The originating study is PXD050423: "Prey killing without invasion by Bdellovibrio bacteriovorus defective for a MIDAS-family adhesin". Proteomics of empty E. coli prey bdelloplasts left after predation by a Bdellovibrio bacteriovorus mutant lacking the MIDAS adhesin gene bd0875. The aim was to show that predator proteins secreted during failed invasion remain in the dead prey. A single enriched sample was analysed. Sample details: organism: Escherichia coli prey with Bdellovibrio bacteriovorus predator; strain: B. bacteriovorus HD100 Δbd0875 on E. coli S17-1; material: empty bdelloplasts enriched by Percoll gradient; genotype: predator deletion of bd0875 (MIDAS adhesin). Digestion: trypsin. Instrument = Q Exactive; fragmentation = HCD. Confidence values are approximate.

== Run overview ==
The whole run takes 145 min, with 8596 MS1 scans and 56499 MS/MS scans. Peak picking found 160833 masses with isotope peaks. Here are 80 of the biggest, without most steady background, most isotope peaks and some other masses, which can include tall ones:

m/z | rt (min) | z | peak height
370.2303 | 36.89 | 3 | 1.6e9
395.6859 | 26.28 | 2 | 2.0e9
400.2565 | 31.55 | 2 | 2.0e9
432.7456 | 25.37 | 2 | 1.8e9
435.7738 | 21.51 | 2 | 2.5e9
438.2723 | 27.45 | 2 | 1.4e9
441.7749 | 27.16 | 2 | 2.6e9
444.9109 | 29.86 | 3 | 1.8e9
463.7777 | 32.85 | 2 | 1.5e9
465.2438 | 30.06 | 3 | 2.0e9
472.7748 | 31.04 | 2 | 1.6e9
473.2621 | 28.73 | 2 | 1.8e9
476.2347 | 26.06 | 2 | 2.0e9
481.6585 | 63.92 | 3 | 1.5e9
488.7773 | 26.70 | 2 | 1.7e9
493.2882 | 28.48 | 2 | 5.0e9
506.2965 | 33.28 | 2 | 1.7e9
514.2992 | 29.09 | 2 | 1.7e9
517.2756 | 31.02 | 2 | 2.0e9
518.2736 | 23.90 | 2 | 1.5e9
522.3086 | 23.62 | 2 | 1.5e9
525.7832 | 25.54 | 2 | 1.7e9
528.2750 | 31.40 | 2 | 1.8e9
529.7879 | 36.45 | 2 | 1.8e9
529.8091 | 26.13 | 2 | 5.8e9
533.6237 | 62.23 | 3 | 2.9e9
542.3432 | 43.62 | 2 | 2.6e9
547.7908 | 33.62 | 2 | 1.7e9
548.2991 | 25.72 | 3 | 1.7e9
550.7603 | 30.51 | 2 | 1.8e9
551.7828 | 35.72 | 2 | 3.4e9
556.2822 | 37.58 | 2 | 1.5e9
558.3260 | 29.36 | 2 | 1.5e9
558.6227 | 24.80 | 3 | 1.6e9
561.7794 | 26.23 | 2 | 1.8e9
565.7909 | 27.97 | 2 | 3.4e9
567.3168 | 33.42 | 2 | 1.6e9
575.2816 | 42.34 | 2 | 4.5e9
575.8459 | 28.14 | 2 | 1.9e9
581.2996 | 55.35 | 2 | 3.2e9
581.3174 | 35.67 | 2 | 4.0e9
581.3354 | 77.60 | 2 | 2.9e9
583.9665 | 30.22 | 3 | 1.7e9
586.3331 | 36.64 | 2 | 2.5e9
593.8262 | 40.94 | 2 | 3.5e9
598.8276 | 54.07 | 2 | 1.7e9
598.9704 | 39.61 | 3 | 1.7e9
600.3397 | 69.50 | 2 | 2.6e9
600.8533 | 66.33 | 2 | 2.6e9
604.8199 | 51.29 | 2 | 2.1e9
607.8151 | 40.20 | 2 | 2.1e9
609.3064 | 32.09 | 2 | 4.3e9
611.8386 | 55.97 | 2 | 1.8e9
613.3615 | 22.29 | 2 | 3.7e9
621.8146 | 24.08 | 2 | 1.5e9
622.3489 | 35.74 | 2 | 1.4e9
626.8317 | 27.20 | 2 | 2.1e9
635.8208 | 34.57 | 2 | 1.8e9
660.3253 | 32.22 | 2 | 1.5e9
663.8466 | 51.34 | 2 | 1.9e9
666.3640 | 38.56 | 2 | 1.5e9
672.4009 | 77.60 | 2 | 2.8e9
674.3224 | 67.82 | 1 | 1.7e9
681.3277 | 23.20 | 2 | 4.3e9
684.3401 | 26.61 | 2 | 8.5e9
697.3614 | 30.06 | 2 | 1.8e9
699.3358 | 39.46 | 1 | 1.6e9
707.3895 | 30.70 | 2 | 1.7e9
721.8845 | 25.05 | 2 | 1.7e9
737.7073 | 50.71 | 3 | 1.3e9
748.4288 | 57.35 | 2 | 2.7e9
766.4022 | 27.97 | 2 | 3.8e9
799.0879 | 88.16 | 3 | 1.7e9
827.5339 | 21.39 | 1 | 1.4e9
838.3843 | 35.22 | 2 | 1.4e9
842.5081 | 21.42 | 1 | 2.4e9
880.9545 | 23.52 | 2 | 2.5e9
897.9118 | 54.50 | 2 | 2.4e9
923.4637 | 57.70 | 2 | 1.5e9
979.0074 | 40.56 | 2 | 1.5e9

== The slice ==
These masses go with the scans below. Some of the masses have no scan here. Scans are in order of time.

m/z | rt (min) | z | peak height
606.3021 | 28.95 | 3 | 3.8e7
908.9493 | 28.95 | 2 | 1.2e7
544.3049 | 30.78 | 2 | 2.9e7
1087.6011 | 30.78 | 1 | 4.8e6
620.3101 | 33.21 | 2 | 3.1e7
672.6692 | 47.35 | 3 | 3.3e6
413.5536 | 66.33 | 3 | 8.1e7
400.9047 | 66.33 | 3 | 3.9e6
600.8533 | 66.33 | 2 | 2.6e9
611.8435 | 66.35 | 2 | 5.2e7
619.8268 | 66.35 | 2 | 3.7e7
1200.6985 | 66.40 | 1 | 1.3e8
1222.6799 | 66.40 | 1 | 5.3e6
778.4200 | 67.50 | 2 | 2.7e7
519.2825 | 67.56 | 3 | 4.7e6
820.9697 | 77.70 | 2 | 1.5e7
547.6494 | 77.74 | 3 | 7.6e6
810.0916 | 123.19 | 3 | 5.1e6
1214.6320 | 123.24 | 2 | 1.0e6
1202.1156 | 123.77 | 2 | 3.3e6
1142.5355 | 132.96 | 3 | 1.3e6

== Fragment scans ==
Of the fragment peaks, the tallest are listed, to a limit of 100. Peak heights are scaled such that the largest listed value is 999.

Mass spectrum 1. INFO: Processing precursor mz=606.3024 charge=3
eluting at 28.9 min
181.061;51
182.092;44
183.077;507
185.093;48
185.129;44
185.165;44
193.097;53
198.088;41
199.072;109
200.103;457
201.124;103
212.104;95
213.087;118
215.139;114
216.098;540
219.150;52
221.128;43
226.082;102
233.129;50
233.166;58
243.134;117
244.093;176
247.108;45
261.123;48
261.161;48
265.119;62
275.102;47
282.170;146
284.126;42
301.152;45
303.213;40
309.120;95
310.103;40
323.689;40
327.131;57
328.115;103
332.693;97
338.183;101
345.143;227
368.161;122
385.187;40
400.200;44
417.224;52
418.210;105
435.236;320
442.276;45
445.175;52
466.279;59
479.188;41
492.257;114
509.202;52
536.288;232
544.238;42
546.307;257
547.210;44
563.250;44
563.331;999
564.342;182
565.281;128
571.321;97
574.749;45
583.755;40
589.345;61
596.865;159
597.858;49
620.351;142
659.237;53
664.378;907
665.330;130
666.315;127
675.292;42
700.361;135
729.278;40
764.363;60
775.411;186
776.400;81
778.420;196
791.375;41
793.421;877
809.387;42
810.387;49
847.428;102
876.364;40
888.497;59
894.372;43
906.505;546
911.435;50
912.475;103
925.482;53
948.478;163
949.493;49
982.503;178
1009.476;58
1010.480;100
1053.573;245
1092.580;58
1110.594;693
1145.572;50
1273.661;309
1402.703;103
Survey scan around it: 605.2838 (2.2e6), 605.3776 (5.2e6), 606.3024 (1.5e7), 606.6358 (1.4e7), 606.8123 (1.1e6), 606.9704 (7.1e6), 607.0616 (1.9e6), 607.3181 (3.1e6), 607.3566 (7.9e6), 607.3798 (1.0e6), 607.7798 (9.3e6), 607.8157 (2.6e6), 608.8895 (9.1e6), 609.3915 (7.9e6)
Peak identities: y4 = 563.331 | y5 = 664.378 | y6 = 793.421 | y9 = 1110.594 | y7 = 906.505 | internal TN = 216.098 | b2-NH3 = 183.077 | b2 = 200.103 | y10 = 1273.661 | y4-NH3 = 546.307 | y8 = 1053.573 | internal TNE = 345.143 | y6-H2O = 775.411 | internal NE = 244.093 | y4++ = 282.170 | internal YGF = 368.161 | internal LE = 243.134 | internal LE-CO = 215.139 | y11 = 1402.703 | internal NE-H2O = 226.082 | y5++ = 332.693 | y6-NH3 = 776.400 | y3 = 466.279 | y7-H2O = 888.497 | internal FL-CO = 233.166 | y9-H2O = 1092.580 | internal TNE-H2O = 327.131 | internal PYR = 417.224 | internal PY-CO = 233.129 | internal FL = 261.161 | internal PY = 261.123 | b3 = 301.152 | b2-H2O = 182.092 | b8-NH3 = 894.372 | b3-NH3 = 284.126 | b5 = 544.238 | internal TN-H2O = 198.088 | y2 = 303.213 | y5-H2O++ = 323.689
Candidate sequences: {"AQTNEYGFLETPYRK": 0.99}

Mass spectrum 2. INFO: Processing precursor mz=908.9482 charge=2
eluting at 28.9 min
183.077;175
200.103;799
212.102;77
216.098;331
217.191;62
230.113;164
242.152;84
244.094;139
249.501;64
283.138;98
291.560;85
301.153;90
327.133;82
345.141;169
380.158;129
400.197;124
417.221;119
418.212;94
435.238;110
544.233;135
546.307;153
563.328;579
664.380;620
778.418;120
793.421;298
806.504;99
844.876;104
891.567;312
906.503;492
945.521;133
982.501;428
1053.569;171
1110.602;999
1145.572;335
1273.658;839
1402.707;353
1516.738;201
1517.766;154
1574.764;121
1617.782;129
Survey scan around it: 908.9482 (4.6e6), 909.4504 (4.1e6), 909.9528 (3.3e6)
Same neutral mass as scan 1, at another charge and at about the same time. Shared peaks include that scan's y4, y5, y6, y7, y8, y9, y10 and y11.
Peak identities: y9 = 1110.602 | y10 = 1273.658 | b2 = 200.103 | y5 = 664.380 | y4 = 563.328 | y7 = 906.503 | y11 = 1402.707 | internal TN = 216.098 | y6 = 793.421 | y12 = 1516.738 | b2-NH3 = 183.077 | y8 = 1053.569 | internal TNE = 345.141 | internal QT = 230.113 | y4-NH3 = 546.307 | internal NE = 244.094 | b5 = 544.233 | y13 = 1617.782 | internal PYR = 417.221 | b3-H2O = 283.138 | b3 = 301.153 | internal QT-H2O = 212.102
Candidate sequences: {"AQTNEYGFLETPYRK": 0.99}

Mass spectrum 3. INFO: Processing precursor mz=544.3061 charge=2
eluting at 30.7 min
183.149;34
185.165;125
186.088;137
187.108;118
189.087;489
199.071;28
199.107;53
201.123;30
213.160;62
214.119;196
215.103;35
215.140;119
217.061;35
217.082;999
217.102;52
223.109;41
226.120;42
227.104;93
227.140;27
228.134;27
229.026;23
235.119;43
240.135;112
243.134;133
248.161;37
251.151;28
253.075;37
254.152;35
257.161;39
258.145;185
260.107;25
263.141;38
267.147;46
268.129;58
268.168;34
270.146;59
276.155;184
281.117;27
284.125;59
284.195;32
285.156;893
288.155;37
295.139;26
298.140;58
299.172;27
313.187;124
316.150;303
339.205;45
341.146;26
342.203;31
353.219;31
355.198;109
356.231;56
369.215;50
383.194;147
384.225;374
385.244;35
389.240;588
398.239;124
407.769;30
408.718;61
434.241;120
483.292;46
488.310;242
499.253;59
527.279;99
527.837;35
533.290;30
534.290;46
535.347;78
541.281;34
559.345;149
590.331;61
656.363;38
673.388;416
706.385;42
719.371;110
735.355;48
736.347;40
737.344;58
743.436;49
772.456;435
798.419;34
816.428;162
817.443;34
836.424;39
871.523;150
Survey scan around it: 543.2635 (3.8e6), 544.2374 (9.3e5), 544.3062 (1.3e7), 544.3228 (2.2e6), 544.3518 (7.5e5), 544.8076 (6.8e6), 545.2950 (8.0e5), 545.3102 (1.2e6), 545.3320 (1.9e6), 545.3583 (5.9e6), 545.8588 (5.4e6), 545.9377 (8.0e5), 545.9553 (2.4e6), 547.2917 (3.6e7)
Peak identities: b2 = 217.082 | internal VNA = 285.156 | y3 = 389.240 | a2 = 189.087 | y7 = 772.456 | y6 = 673.388 | internal VVNA = 384.225 | b3 = 316.150 | y4 = 488.310 | internal VN = 214.119 | y2-H2O = 258.145 | y2 = 276.155 | y8 = 871.523 | y5 = 559.345 | internal NA = 186.088 | internal LE = 243.134 | internal VL-CO = 185.165 | internal NAVL = 398.239 | internal VVN = 313.187 | internal LE-CO = 215.140 | internal DV-CO = 187.108 | internal VL = 213.160 | b3-H2O = 298.140 | y6-NH3 = 656.363 | a3 = 288.155 | internal DV = 215.103 | internal AVL = 284.195 | internal VLE = 342.203 | b2-H2O = 199.071
Candidate sequences: {"TDVVNAVLEK": 0.99}
Likely co-fragmented peptide: ASIPEGVWTK [z=2] - y2 = 248.161 | b4 = 369.215 | y3 = 434.241 | y5 = 590.331 | y6 = 719.371 | y7 = 816.428

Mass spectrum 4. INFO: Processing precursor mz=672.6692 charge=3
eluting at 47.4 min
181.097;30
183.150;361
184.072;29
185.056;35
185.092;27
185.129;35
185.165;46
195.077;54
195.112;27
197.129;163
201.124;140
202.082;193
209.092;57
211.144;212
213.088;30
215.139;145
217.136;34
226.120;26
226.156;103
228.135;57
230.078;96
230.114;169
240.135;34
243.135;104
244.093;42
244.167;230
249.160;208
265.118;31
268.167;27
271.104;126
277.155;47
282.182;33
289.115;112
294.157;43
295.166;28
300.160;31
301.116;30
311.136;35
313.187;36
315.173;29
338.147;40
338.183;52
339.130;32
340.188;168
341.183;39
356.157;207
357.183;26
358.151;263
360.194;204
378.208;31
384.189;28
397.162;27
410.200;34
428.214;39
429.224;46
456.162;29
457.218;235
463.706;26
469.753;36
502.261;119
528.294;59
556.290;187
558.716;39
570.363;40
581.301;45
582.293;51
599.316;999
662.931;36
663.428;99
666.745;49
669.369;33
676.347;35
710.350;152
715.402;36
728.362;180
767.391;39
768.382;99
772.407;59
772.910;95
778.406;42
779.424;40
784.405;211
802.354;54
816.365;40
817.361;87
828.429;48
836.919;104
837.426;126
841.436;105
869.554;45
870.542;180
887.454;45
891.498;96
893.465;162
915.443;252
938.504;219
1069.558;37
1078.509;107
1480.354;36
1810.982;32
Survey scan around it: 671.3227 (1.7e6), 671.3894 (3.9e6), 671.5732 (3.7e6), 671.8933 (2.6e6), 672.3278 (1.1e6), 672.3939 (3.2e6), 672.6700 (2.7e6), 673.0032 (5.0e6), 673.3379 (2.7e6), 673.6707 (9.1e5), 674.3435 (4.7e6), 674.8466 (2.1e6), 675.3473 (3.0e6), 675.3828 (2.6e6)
Peak identities: y6 = 599.316 | b3 = 358.151 | b8 = 915.443 | b4 = 457.218 | y2 = 244.167 | y9 = 938.504 | b7 = 784.405 | internal PGSN = 356.157 | b5 = 556.290 | y7 = 728.362 | internal PLE = 340.188 | y7-H2O = 710.350 | y5 = 502.261 | b9 = 1078.509 | y8 = 841.436 | y2-H2O = 226.156 | a5 = 528.294 | y6-NH3 = 582.293 | a4 = 429.224 | y6-H2O = 581.301 | internal GHV = 294.157 | y3-NH3 = 341.183 | y4-NH3 = 428.214 | y9++ = 469.753 | b6 = 669.369 | y6++ = 300.160
Candidate sequences: {"YGHVVIDMYPLEPGSNPK": 0.99}

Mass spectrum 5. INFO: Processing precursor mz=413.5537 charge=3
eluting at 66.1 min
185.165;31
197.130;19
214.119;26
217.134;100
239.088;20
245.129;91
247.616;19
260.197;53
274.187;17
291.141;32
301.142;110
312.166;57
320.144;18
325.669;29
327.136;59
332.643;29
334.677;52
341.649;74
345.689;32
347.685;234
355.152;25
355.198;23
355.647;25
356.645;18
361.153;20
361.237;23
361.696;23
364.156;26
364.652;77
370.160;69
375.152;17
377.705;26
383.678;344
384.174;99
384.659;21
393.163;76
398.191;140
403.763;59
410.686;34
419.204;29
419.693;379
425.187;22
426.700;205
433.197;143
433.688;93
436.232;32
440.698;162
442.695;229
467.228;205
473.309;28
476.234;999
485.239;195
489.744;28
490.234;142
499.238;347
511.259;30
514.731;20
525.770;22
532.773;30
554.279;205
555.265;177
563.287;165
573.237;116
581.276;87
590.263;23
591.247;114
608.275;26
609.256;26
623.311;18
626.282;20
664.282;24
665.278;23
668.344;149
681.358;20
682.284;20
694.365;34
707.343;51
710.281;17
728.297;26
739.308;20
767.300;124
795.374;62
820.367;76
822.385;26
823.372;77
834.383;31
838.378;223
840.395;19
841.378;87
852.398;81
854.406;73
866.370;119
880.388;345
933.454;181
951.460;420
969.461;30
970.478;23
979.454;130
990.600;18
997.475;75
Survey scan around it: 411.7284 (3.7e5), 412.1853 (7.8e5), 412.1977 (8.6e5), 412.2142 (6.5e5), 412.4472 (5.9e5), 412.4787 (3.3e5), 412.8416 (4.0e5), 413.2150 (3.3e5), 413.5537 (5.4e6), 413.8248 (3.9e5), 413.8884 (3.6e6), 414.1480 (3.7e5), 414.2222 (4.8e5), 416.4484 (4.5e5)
Peak identities: y9-H2O++ = 476.234 | y9-H2O = 951.460 | b9 = 880.388 | y11-H2O++ = 554.279 | y9++ = 485.239 | y11++ = 563.287 | b10 = 979.454 | a9 = 852.398 | b8 = 823.372 | y8-H2O = 854.406 | a8 = 795.374 | y2 = 260.197 | y7-H2O = 707.343 | y9 = 969.461 | y5 = 473.309 | y6-NH3 = 609.256 | y6-H2O = 608.275 | internal GGV = 214.119 | y10-H2O++ = 525.770 | y6 = 626.282
Candidate sequences: {"IGVPFVDGGVIK, carrying a calcium ion in place of two protons (+37.947 Da) at an undetermined site": 0.90}

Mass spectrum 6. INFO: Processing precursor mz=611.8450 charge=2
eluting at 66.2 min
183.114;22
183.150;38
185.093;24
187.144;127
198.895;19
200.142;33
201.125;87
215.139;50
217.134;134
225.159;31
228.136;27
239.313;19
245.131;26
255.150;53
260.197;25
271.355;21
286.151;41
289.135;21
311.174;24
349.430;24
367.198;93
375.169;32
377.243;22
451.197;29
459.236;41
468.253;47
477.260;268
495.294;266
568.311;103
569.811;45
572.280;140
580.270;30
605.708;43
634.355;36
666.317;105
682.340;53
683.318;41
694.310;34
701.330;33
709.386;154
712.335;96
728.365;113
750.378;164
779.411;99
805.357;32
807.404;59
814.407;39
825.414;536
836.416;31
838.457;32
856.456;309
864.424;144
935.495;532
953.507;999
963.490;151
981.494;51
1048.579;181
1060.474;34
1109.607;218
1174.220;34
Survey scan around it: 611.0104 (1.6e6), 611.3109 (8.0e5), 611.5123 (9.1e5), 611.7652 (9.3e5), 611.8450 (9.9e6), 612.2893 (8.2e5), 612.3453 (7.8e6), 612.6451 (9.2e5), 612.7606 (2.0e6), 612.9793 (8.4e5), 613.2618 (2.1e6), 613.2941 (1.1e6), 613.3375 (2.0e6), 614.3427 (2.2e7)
Compared with scan 5, the neutral mass is about 15.96 Da lighter. Recurring here: scan 5's y2. Shifted by that mass, divided by the ion's charge: that scan's b8 to 807.404, b9 to 864.424, b10 to 963.490, y9 to 953.507, y9++ to 477.260.
Peak identities: y9 = 953.507 | y9-H2O = 935.495 | y8 = 856.456 | y9++ = 477.260 | y11 = 1109.607 | b7 = 750.378 | y7 = 709.386 | b10 = 963.490 | b9 = 864.424 | internal PF-CO = 217.134 | a8 = 779.411 | b8 = 807.404 | y9-H2O++ = 468.253 | internal PF = 245.131 | y2 = 260.197
Candidate sequences: {"IGVPFVDGGVIK and a sodium ion in place of a proton (+21.982 Da), position not fixed by the fragments": 0.90}

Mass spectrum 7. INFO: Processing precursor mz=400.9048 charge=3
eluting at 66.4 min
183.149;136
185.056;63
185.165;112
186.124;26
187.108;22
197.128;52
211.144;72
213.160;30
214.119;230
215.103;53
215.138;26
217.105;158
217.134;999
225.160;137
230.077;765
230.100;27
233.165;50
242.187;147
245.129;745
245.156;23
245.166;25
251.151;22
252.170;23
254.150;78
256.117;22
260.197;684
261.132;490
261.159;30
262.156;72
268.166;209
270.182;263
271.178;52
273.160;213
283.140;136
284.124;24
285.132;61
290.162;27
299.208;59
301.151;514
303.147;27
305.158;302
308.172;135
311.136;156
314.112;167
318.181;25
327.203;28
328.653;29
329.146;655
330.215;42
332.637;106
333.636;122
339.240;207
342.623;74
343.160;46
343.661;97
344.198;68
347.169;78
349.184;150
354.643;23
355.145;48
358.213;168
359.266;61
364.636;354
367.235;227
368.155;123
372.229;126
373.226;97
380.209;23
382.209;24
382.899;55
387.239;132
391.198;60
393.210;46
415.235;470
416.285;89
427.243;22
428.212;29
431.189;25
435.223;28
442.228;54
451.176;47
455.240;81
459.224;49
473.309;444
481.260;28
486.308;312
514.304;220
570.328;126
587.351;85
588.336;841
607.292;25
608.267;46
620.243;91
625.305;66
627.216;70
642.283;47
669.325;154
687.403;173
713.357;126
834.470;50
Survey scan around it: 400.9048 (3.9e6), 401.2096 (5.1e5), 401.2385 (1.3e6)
Compared with scan 6, this peptide measures about 21.98 Da lighter. The peaks in common include scan 6's y2. Shifted by that mass: that scan's y7 to 687.403, y8 to 834.470.
Peak identities: y6 = 588.336 | internal DGG = 230.077 | y2 = 260.197 | internal VDGG = 329.146 | y5 = 473.309 | a5 = 486.308 | b3 = 270.182 | internal GGV = 214.119 | b4 = 367.235 | b5 = 514.304 | a4 = 339.240 | y7 = 687.403 | a3 = 242.187 | y6-H2O = 570.328 | y4 = 416.285 | internal GVP = 254.150 | internal VPF = 344.198 | y3 = 359.266 | y8 = 834.470 | internal PFVD = 459.224 | internal GGVI = 327.203 | b3-H2O = 252.170
Candidate sequences: {"IGVPFVDGGVIK": 0.99}

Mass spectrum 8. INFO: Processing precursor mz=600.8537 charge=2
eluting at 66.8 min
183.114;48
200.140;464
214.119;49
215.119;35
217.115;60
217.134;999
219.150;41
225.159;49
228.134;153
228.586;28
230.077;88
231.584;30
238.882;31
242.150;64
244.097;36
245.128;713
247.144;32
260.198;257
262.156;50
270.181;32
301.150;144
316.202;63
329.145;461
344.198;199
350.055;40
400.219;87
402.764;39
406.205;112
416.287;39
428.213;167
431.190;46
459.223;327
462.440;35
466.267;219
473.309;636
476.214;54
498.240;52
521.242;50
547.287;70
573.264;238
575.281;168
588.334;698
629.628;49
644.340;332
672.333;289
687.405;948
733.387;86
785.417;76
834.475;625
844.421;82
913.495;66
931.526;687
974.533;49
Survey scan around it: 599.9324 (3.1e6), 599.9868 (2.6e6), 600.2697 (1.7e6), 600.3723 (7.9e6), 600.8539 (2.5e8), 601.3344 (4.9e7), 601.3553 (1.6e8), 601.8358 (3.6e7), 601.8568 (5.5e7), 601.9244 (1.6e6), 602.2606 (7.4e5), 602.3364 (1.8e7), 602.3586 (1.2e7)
Same neutral mass as scan 7, at another charge and at about the same time. The peaks in common include that scan's b3, y2, y4, y5, y6, y7 and y8.
Peak identities: internal PF-CO = 217.134 | y7 = 687.405 | internal PF = 245.128 | y6 = 588.334 | y9 = 931.526 | y5 = 473.309 | y8 = 834.475 | internal VDGG = 329.145 | internal PFVD = 459.223 | y2 = 260.198 | internal PFVDGG = 573.264 | y9++ = 466.267 | internal VPF = 344.198 | internal DGG = 230.077 | b8 = 785.417 | internal GGV = 214.119 | internal FV-CO = 219.150 | y4 = 416.287 | b3 = 270.181 | internal FV = 247.144
Candidate sequences: {"IGVPFVDGGVIK": 0.99}

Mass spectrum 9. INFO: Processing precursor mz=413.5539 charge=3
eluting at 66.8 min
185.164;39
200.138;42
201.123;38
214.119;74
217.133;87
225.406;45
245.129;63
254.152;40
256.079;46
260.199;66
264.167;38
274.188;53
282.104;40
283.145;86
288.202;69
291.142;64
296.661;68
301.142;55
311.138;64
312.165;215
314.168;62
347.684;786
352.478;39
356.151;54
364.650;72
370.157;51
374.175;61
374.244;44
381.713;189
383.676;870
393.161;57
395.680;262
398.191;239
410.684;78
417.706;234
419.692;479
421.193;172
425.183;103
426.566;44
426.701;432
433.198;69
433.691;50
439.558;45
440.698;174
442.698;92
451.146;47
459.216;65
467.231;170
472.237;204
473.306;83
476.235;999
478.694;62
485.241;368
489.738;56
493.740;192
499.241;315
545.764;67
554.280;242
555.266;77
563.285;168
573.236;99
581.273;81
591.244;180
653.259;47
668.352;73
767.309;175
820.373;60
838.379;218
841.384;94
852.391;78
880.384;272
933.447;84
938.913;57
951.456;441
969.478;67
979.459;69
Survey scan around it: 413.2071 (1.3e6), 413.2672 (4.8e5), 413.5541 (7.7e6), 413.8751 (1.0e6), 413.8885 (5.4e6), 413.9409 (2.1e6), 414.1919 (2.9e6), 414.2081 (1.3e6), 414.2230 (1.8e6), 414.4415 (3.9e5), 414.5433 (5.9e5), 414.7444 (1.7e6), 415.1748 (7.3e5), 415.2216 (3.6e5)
The same neutral mass and time as scan 5, whose b9, b10, y2, y5, y9, y9++ and y11++ recur. So it is probably the same peptide, although on its own this scan gives no match.
Peak identities: no ion series assigned
Candidate sequences: no confident match

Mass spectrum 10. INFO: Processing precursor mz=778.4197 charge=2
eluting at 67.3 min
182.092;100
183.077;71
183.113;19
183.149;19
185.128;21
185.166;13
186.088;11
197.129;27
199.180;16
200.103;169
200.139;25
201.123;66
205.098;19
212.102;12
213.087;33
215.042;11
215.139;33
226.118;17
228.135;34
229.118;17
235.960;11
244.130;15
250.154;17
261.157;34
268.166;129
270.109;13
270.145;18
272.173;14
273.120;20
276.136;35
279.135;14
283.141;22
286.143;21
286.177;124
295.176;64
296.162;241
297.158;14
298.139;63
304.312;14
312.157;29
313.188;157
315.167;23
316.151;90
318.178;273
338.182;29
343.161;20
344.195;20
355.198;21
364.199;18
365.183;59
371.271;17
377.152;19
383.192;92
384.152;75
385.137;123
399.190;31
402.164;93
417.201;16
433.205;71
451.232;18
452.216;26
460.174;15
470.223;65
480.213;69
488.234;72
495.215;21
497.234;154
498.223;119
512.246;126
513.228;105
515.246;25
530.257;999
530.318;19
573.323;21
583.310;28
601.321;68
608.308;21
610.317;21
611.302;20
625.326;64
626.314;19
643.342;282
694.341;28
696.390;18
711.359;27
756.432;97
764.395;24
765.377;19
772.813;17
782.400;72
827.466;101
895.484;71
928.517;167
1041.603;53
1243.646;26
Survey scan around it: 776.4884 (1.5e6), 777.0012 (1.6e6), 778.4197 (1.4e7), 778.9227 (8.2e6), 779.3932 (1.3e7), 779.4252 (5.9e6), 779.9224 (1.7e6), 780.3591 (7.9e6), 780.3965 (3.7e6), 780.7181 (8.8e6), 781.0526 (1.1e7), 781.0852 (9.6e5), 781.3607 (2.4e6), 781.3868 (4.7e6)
Peak identities: y5 = 530.257 | y6 = 643.342 | y3 = 318.178 | b3-NH3 = 296.162 | b2 = 200.103 | y9 = 928.517 | b3 = 313.188 | b5-H2O = 497.234 | internal ITA-H2O = 268.166 | y5-H2O = 512.246 | internal ITA = 286.177 | b5-NH3 = 498.223 | y5-NH3 = 513.228 | y8 = 827.466 | b2-H2O = 182.092 | y7 = 756.432 | b4-NH3 = 383.192 | internal LSD = 316.151 | internal PDGN = 384.152 | b8-H2O = 782.400 | b2-NH3 = 183.077 | y4 = 433.205 | b9-H2O = 895.484 | internal LS = 201.123 | y6-H2O = 625.326 | b3-H2O = 295.176 | internal LSD-H2O = 298.139 | y10 = 1041.603 | y2 = 261.157 | internal IT = 215.139 | internal PD = 213.087 | internal IT-H2O = 197.129 | y12 = 1243.646 | b5 = 515.246 | b6-H2O = 610.317 | internal AL = 185.128 | b6-NH3 = 611.302 | y6-NH3 = 626.314 | internal LS-H2O = 183.113 | internal DI = 229.118 | internal SDIT = 417.201 | y2-NH3 = 244.130 | internal PDG = 270.109
Candidate sequences: {"QALSDITAILPDGNK": 0.99}

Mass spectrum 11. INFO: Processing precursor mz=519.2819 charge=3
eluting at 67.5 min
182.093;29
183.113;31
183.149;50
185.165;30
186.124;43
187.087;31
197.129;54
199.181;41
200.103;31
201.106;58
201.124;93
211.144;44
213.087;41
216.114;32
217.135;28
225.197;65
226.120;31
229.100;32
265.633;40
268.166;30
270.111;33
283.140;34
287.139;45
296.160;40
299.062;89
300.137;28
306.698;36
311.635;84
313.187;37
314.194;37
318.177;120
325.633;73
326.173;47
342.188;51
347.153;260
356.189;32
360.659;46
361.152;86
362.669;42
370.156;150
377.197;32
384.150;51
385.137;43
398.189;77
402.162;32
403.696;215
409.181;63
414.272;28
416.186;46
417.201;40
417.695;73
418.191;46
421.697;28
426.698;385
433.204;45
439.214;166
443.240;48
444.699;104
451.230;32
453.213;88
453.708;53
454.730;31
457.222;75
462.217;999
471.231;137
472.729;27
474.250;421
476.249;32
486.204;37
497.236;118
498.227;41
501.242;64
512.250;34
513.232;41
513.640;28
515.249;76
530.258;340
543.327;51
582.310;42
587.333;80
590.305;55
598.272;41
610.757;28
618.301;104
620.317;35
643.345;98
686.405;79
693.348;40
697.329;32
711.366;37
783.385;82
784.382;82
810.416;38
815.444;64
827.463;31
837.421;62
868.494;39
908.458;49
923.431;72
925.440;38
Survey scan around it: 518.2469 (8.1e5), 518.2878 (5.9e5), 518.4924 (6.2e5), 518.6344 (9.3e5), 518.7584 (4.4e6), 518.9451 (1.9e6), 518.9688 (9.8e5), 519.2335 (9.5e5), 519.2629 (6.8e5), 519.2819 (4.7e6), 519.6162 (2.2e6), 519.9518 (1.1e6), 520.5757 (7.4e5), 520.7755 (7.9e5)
The same neutral mass as scan 10, in a different charge state and at about the same time. Recurring here: scan 10's b2, b3, b5, y3, y4, y5, y6 and y8.
Peak identities: y5 = 530.258 | y3 = 318.177 | b5-H2O = 497.236 | y6 = 643.345 | b8-NH3 M+1 = 784.382 | b8-NH3 = 783.385 | b5 = 515.249 | y4 = 433.204 | y5-NH3 = 513.232 | b3-NH3 = 296.160 | y5++ = 265.633 | b7-H2O = 711.366 | b3 = 313.187 | y5-H2O = 512.250 | b2 = 200.103 | y8 = 827.463 | b2-H2O = 182.093
Candidate sequences: {"QALSDITAILPDGNK": 0.99}

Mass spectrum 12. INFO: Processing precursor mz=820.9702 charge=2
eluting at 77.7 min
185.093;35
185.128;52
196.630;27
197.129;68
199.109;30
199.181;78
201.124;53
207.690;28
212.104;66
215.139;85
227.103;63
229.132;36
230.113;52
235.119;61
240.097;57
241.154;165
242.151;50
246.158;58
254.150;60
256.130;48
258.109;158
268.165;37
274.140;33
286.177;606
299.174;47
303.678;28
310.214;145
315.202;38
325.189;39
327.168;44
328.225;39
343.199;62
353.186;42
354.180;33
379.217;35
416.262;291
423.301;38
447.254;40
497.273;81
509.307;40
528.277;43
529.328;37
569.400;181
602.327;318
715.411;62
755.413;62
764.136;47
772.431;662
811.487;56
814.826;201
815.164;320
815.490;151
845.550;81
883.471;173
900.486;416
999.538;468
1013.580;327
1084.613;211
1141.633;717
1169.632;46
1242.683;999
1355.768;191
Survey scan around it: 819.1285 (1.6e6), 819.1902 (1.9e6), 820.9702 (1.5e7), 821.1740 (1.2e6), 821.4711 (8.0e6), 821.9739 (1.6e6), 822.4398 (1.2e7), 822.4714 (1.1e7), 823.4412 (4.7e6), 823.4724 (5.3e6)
Peak identities: y13 = 1242.683 | y12 = 1141.633 | y8 = 772.431 | b3 = 286.177 | y9 = 900.486 | y10 = 1013.580 | y6 = 602.327 | y4 = 416.262 | y11 = 1084.613 | y14 = 1355.768 | y9-NH3 = 883.471 | internal LIT-H2O = 310.214 | internal IT = 215.139 | internal IT-H2O = 197.129 | internal TGA-H2O = 212.104 | y7 = 715.411 | y8-NH3 = 755.413 | internal ITGA = 343.199 | y2 = 246.158 | internal AL = 185.128 | internal TGA = 230.113 | internal LQ = 242.151 | internal LQG = 299.174 | y5-NH3 = 528.277 | internal LIT = 328.225 | b3-H2O = 268.165 | y2-NH3 = 229.132
Candidate sequences: {"TALITGALQGIGEGIAR": 0.98}

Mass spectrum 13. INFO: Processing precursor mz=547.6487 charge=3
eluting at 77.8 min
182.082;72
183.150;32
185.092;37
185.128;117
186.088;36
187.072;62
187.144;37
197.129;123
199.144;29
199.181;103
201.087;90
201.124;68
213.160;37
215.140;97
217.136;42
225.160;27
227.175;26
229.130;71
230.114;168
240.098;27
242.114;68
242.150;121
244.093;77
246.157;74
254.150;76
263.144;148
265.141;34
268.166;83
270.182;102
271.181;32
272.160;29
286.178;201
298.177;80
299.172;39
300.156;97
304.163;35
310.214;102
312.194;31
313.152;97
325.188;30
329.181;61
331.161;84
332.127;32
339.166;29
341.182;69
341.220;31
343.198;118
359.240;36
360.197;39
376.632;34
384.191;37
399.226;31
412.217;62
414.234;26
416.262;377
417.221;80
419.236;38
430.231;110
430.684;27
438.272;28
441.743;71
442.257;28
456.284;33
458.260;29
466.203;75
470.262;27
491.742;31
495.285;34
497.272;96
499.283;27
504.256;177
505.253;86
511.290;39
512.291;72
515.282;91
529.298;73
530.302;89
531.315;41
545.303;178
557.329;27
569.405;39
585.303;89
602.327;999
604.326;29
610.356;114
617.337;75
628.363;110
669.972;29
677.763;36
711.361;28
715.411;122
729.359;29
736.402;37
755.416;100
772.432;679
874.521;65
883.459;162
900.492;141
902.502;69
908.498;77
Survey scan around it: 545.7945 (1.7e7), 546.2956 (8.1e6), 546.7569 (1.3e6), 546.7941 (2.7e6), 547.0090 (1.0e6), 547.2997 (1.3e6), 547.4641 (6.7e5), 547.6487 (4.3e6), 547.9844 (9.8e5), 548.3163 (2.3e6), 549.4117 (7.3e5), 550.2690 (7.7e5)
Same neutral mass as scan 12, at another charge and at about the same time. Shared peaks include that scan's b3, y2, y4, y6, y7, y8 and y9.
Peak identities: y6 = 602.327 | y8 = 772.432 | y4 = 416.262 | b3 = 286.178 | y5 = 545.303 | internal TGA = 230.114 | y9-NH3 = 883.459 | y9 = 900.492 | internal IT-H2O = 197.129 | y7 = 715.411 | internal LQ = 242.150 | internal ITGA = 343.198 | internal AL = 185.128 | b7-H2O = 610.356 | b7 = 628.363 | internal LI-CO = 199.181 | internal IT = 215.140 | internal IGE = 300.156 | y6-NH3 = 585.303 | b3-H2O = 268.166 | internal GEG = 244.093 | internal ITG-H2O = 254.150 | y2 = 246.157 | y2-NH3 = 229.130 | y9-H2O++ = 441.743 | internal GE = 187.072 | internal LQG = 299.172 | internal IT-CO = 187.144 | internal QG = 186.088 | y3 = 359.240 | internal ITG = 272.160 | b6 = 557.329 | internal LI = 227.175
Candidate sequences: {"TALITGALQGIGEGIAR": 0.98}

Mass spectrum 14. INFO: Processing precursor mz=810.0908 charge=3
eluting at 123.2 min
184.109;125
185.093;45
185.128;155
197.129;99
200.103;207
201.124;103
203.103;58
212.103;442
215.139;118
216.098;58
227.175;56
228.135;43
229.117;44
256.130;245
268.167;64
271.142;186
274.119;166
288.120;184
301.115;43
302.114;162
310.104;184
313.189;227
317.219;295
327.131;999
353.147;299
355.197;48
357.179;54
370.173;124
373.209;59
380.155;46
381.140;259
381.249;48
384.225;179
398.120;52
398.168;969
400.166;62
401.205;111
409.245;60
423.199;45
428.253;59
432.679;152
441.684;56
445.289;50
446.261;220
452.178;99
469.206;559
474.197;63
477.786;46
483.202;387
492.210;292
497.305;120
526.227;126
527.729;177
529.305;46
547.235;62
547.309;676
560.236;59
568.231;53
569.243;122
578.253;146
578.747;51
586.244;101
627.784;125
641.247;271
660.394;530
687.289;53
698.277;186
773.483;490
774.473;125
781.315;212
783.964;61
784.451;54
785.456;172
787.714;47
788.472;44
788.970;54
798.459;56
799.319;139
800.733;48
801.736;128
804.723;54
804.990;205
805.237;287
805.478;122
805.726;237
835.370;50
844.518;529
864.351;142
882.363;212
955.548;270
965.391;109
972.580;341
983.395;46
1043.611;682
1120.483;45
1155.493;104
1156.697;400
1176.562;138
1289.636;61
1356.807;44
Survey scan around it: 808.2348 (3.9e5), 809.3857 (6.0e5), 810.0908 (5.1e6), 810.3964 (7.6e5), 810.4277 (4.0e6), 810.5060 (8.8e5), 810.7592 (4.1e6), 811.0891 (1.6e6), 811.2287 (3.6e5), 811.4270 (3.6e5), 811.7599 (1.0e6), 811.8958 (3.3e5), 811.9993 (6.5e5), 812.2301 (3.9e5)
Peak identities: b3 = 327.131 | b4 = 398.168 | y10 = 1043.611 | y5 = 547.309 | b5 = 469.206 | y6 = 660.394 | y8 = 844.518 | y7 = 773.483 | b2 = 212.103 | y11 = 1156.697 | y9 = 972.580 | y3 = 317.219 | b7 = 641.247 | y9-NH3 = 955.548 | b4-NH3 = 381.140 | internal LAQ = 313.189 | y4 = 446.261 | b10-H2O = 882.363 | b9-H2O = 781.315 | internal AQ = 200.103 | b8 = 698.277 | internal AQA = 271.142 | b3-NH3 = 310.104 | internal TEG = 288.120 | internal LAQA = 384.225 | internal LA = 185.128 | b9 = 799.319 | b6 = 526.227 | a2 = 184.109 | a4 = 370.173 | internal IT = 215.139 | internal ITEG = 401.205 | b13-H2O = 1155.493 | internal TV = 201.124 | b5-NH3 = 452.178 | internal IT-H2O = 197.129 | internal TATV = 373.209 | y4-H2O = 428.253 | internal TT = 203.103 | internal II = 227.175 | b4-H2O = 380.155 | y9-H2O++ = 477.786 | y5-H2O = 529.305 | internal TT-H2O = 185.093 | y13 = 1356.807 | internal NDA = 301.115
Candidate sequences: {"(+26)-ANDAAGDGTTTATVLAQAIITEGLK": 0.90}

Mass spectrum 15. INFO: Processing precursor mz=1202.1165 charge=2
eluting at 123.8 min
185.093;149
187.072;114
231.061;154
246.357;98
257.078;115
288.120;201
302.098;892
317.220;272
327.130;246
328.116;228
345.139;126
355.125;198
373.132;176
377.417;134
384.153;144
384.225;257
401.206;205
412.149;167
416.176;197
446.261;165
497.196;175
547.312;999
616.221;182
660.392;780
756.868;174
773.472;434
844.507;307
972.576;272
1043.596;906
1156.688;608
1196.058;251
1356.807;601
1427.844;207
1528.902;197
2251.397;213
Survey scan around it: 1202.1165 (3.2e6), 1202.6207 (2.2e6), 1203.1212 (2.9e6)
Relative to scan 14, this peptide measures about 25.03 Da lighter. Recurring here: that scan's y5, y6, y7, y8, y9, y10, y11 and y13. Moved by the same mass: that scan's b2 to 187.072, b3 to 302.098, b4 to 373.132, b7 to 616.221.
Peak identities: y5 = 547.312 | y10 = 1043.596 | b3 = 302.098 | y6 = 660.392 | y11 = 1156.688 | y13 = 1356.807 | y7 = 773.472 | y8 = 844.507 | y3 = 317.220 | y9 = 972.576 | internal LAQA = 384.225 | y14 = 1427.844 | internal ITEG = 401.206 | internal TEG = 288.120 | b4-H2O = 355.125 | y15 = 1528.902 | b7 = 616.221 | b4 = 373.132 | y4 = 446.261 | internal N(deam)D = 231.061 | a4 = 345.139 | b2 = 187.072
Candidate sequences: {"AN(deam)DAAGDGTTTATVLAQAIITEGLK": 0.95}

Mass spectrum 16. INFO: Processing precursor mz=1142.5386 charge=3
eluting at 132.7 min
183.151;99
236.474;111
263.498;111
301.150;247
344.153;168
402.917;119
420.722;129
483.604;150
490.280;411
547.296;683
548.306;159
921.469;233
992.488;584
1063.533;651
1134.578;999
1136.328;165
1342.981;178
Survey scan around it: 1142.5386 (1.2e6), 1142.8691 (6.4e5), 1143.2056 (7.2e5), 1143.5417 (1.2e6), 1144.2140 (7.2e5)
Peak identities: y11 = 1134.578 | y5 = 547.296 | y10 = 1063.533 | y9 = 992.488 | y4 = 490.280 | b3 = 301.150 | y8 = 921.469
Candidate sequences: {"NSVIGDDC(cam)EISPYTVVEDANLAAAC(cam)TIGPFAR": 0.60}

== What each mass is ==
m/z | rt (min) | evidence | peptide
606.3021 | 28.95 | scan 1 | AQTNEYGFLETPYRK
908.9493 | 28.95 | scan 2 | AQTNEYGFLETPYRK
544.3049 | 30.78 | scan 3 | TDVVNAVLEK
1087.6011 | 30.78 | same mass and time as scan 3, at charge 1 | TDVVNAVLEK
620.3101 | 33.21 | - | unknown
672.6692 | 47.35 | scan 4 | YGHVVIDMYPLEPGSNPK
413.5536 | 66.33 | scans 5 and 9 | IGVPFVDGGVIK, carrying a calcium ion in place of two protons (+37.947 Da) at an undetermined site
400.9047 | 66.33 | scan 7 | IGVPFVDGGVIK
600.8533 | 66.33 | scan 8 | IGVPFVDGGVIK
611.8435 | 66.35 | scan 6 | IGVPFVDGGVIK plus a sodium ion in place of a proton (+21.982 Da), site not determined
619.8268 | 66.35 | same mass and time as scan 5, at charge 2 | IGVPFVDGGVIK, carrying a calcium ion in place of two protons (+37.947 Da) at an undetermined site
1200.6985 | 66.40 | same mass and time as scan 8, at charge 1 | IGVPFVDGGVIK
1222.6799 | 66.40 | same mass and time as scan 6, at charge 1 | IGVPFVDGGVIK, carrying a sodium ion in place of a proton (+21.982 Da) at an undetermined site
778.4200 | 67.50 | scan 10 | QALSDITAILPDGNK
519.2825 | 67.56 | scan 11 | QALSDITAILPDGNK
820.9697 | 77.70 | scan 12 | TALITGALQGIGEGIAR
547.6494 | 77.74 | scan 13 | TALITGALQGIGEGIAR
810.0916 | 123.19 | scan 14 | (+26)-ANDAAGDGTTTATVLAQAIITEGLK
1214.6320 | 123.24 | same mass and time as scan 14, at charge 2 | (+26)-ANDAAGDGTTTATVLAQAIITEGLK
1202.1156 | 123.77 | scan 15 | AN(deam)DAAGDGTTTATVLAQAIITEGLK
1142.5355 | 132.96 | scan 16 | NSVIGDDC(cam)EISPYTVVEDANLAAAC(cam)TIGPFAR (uncertain)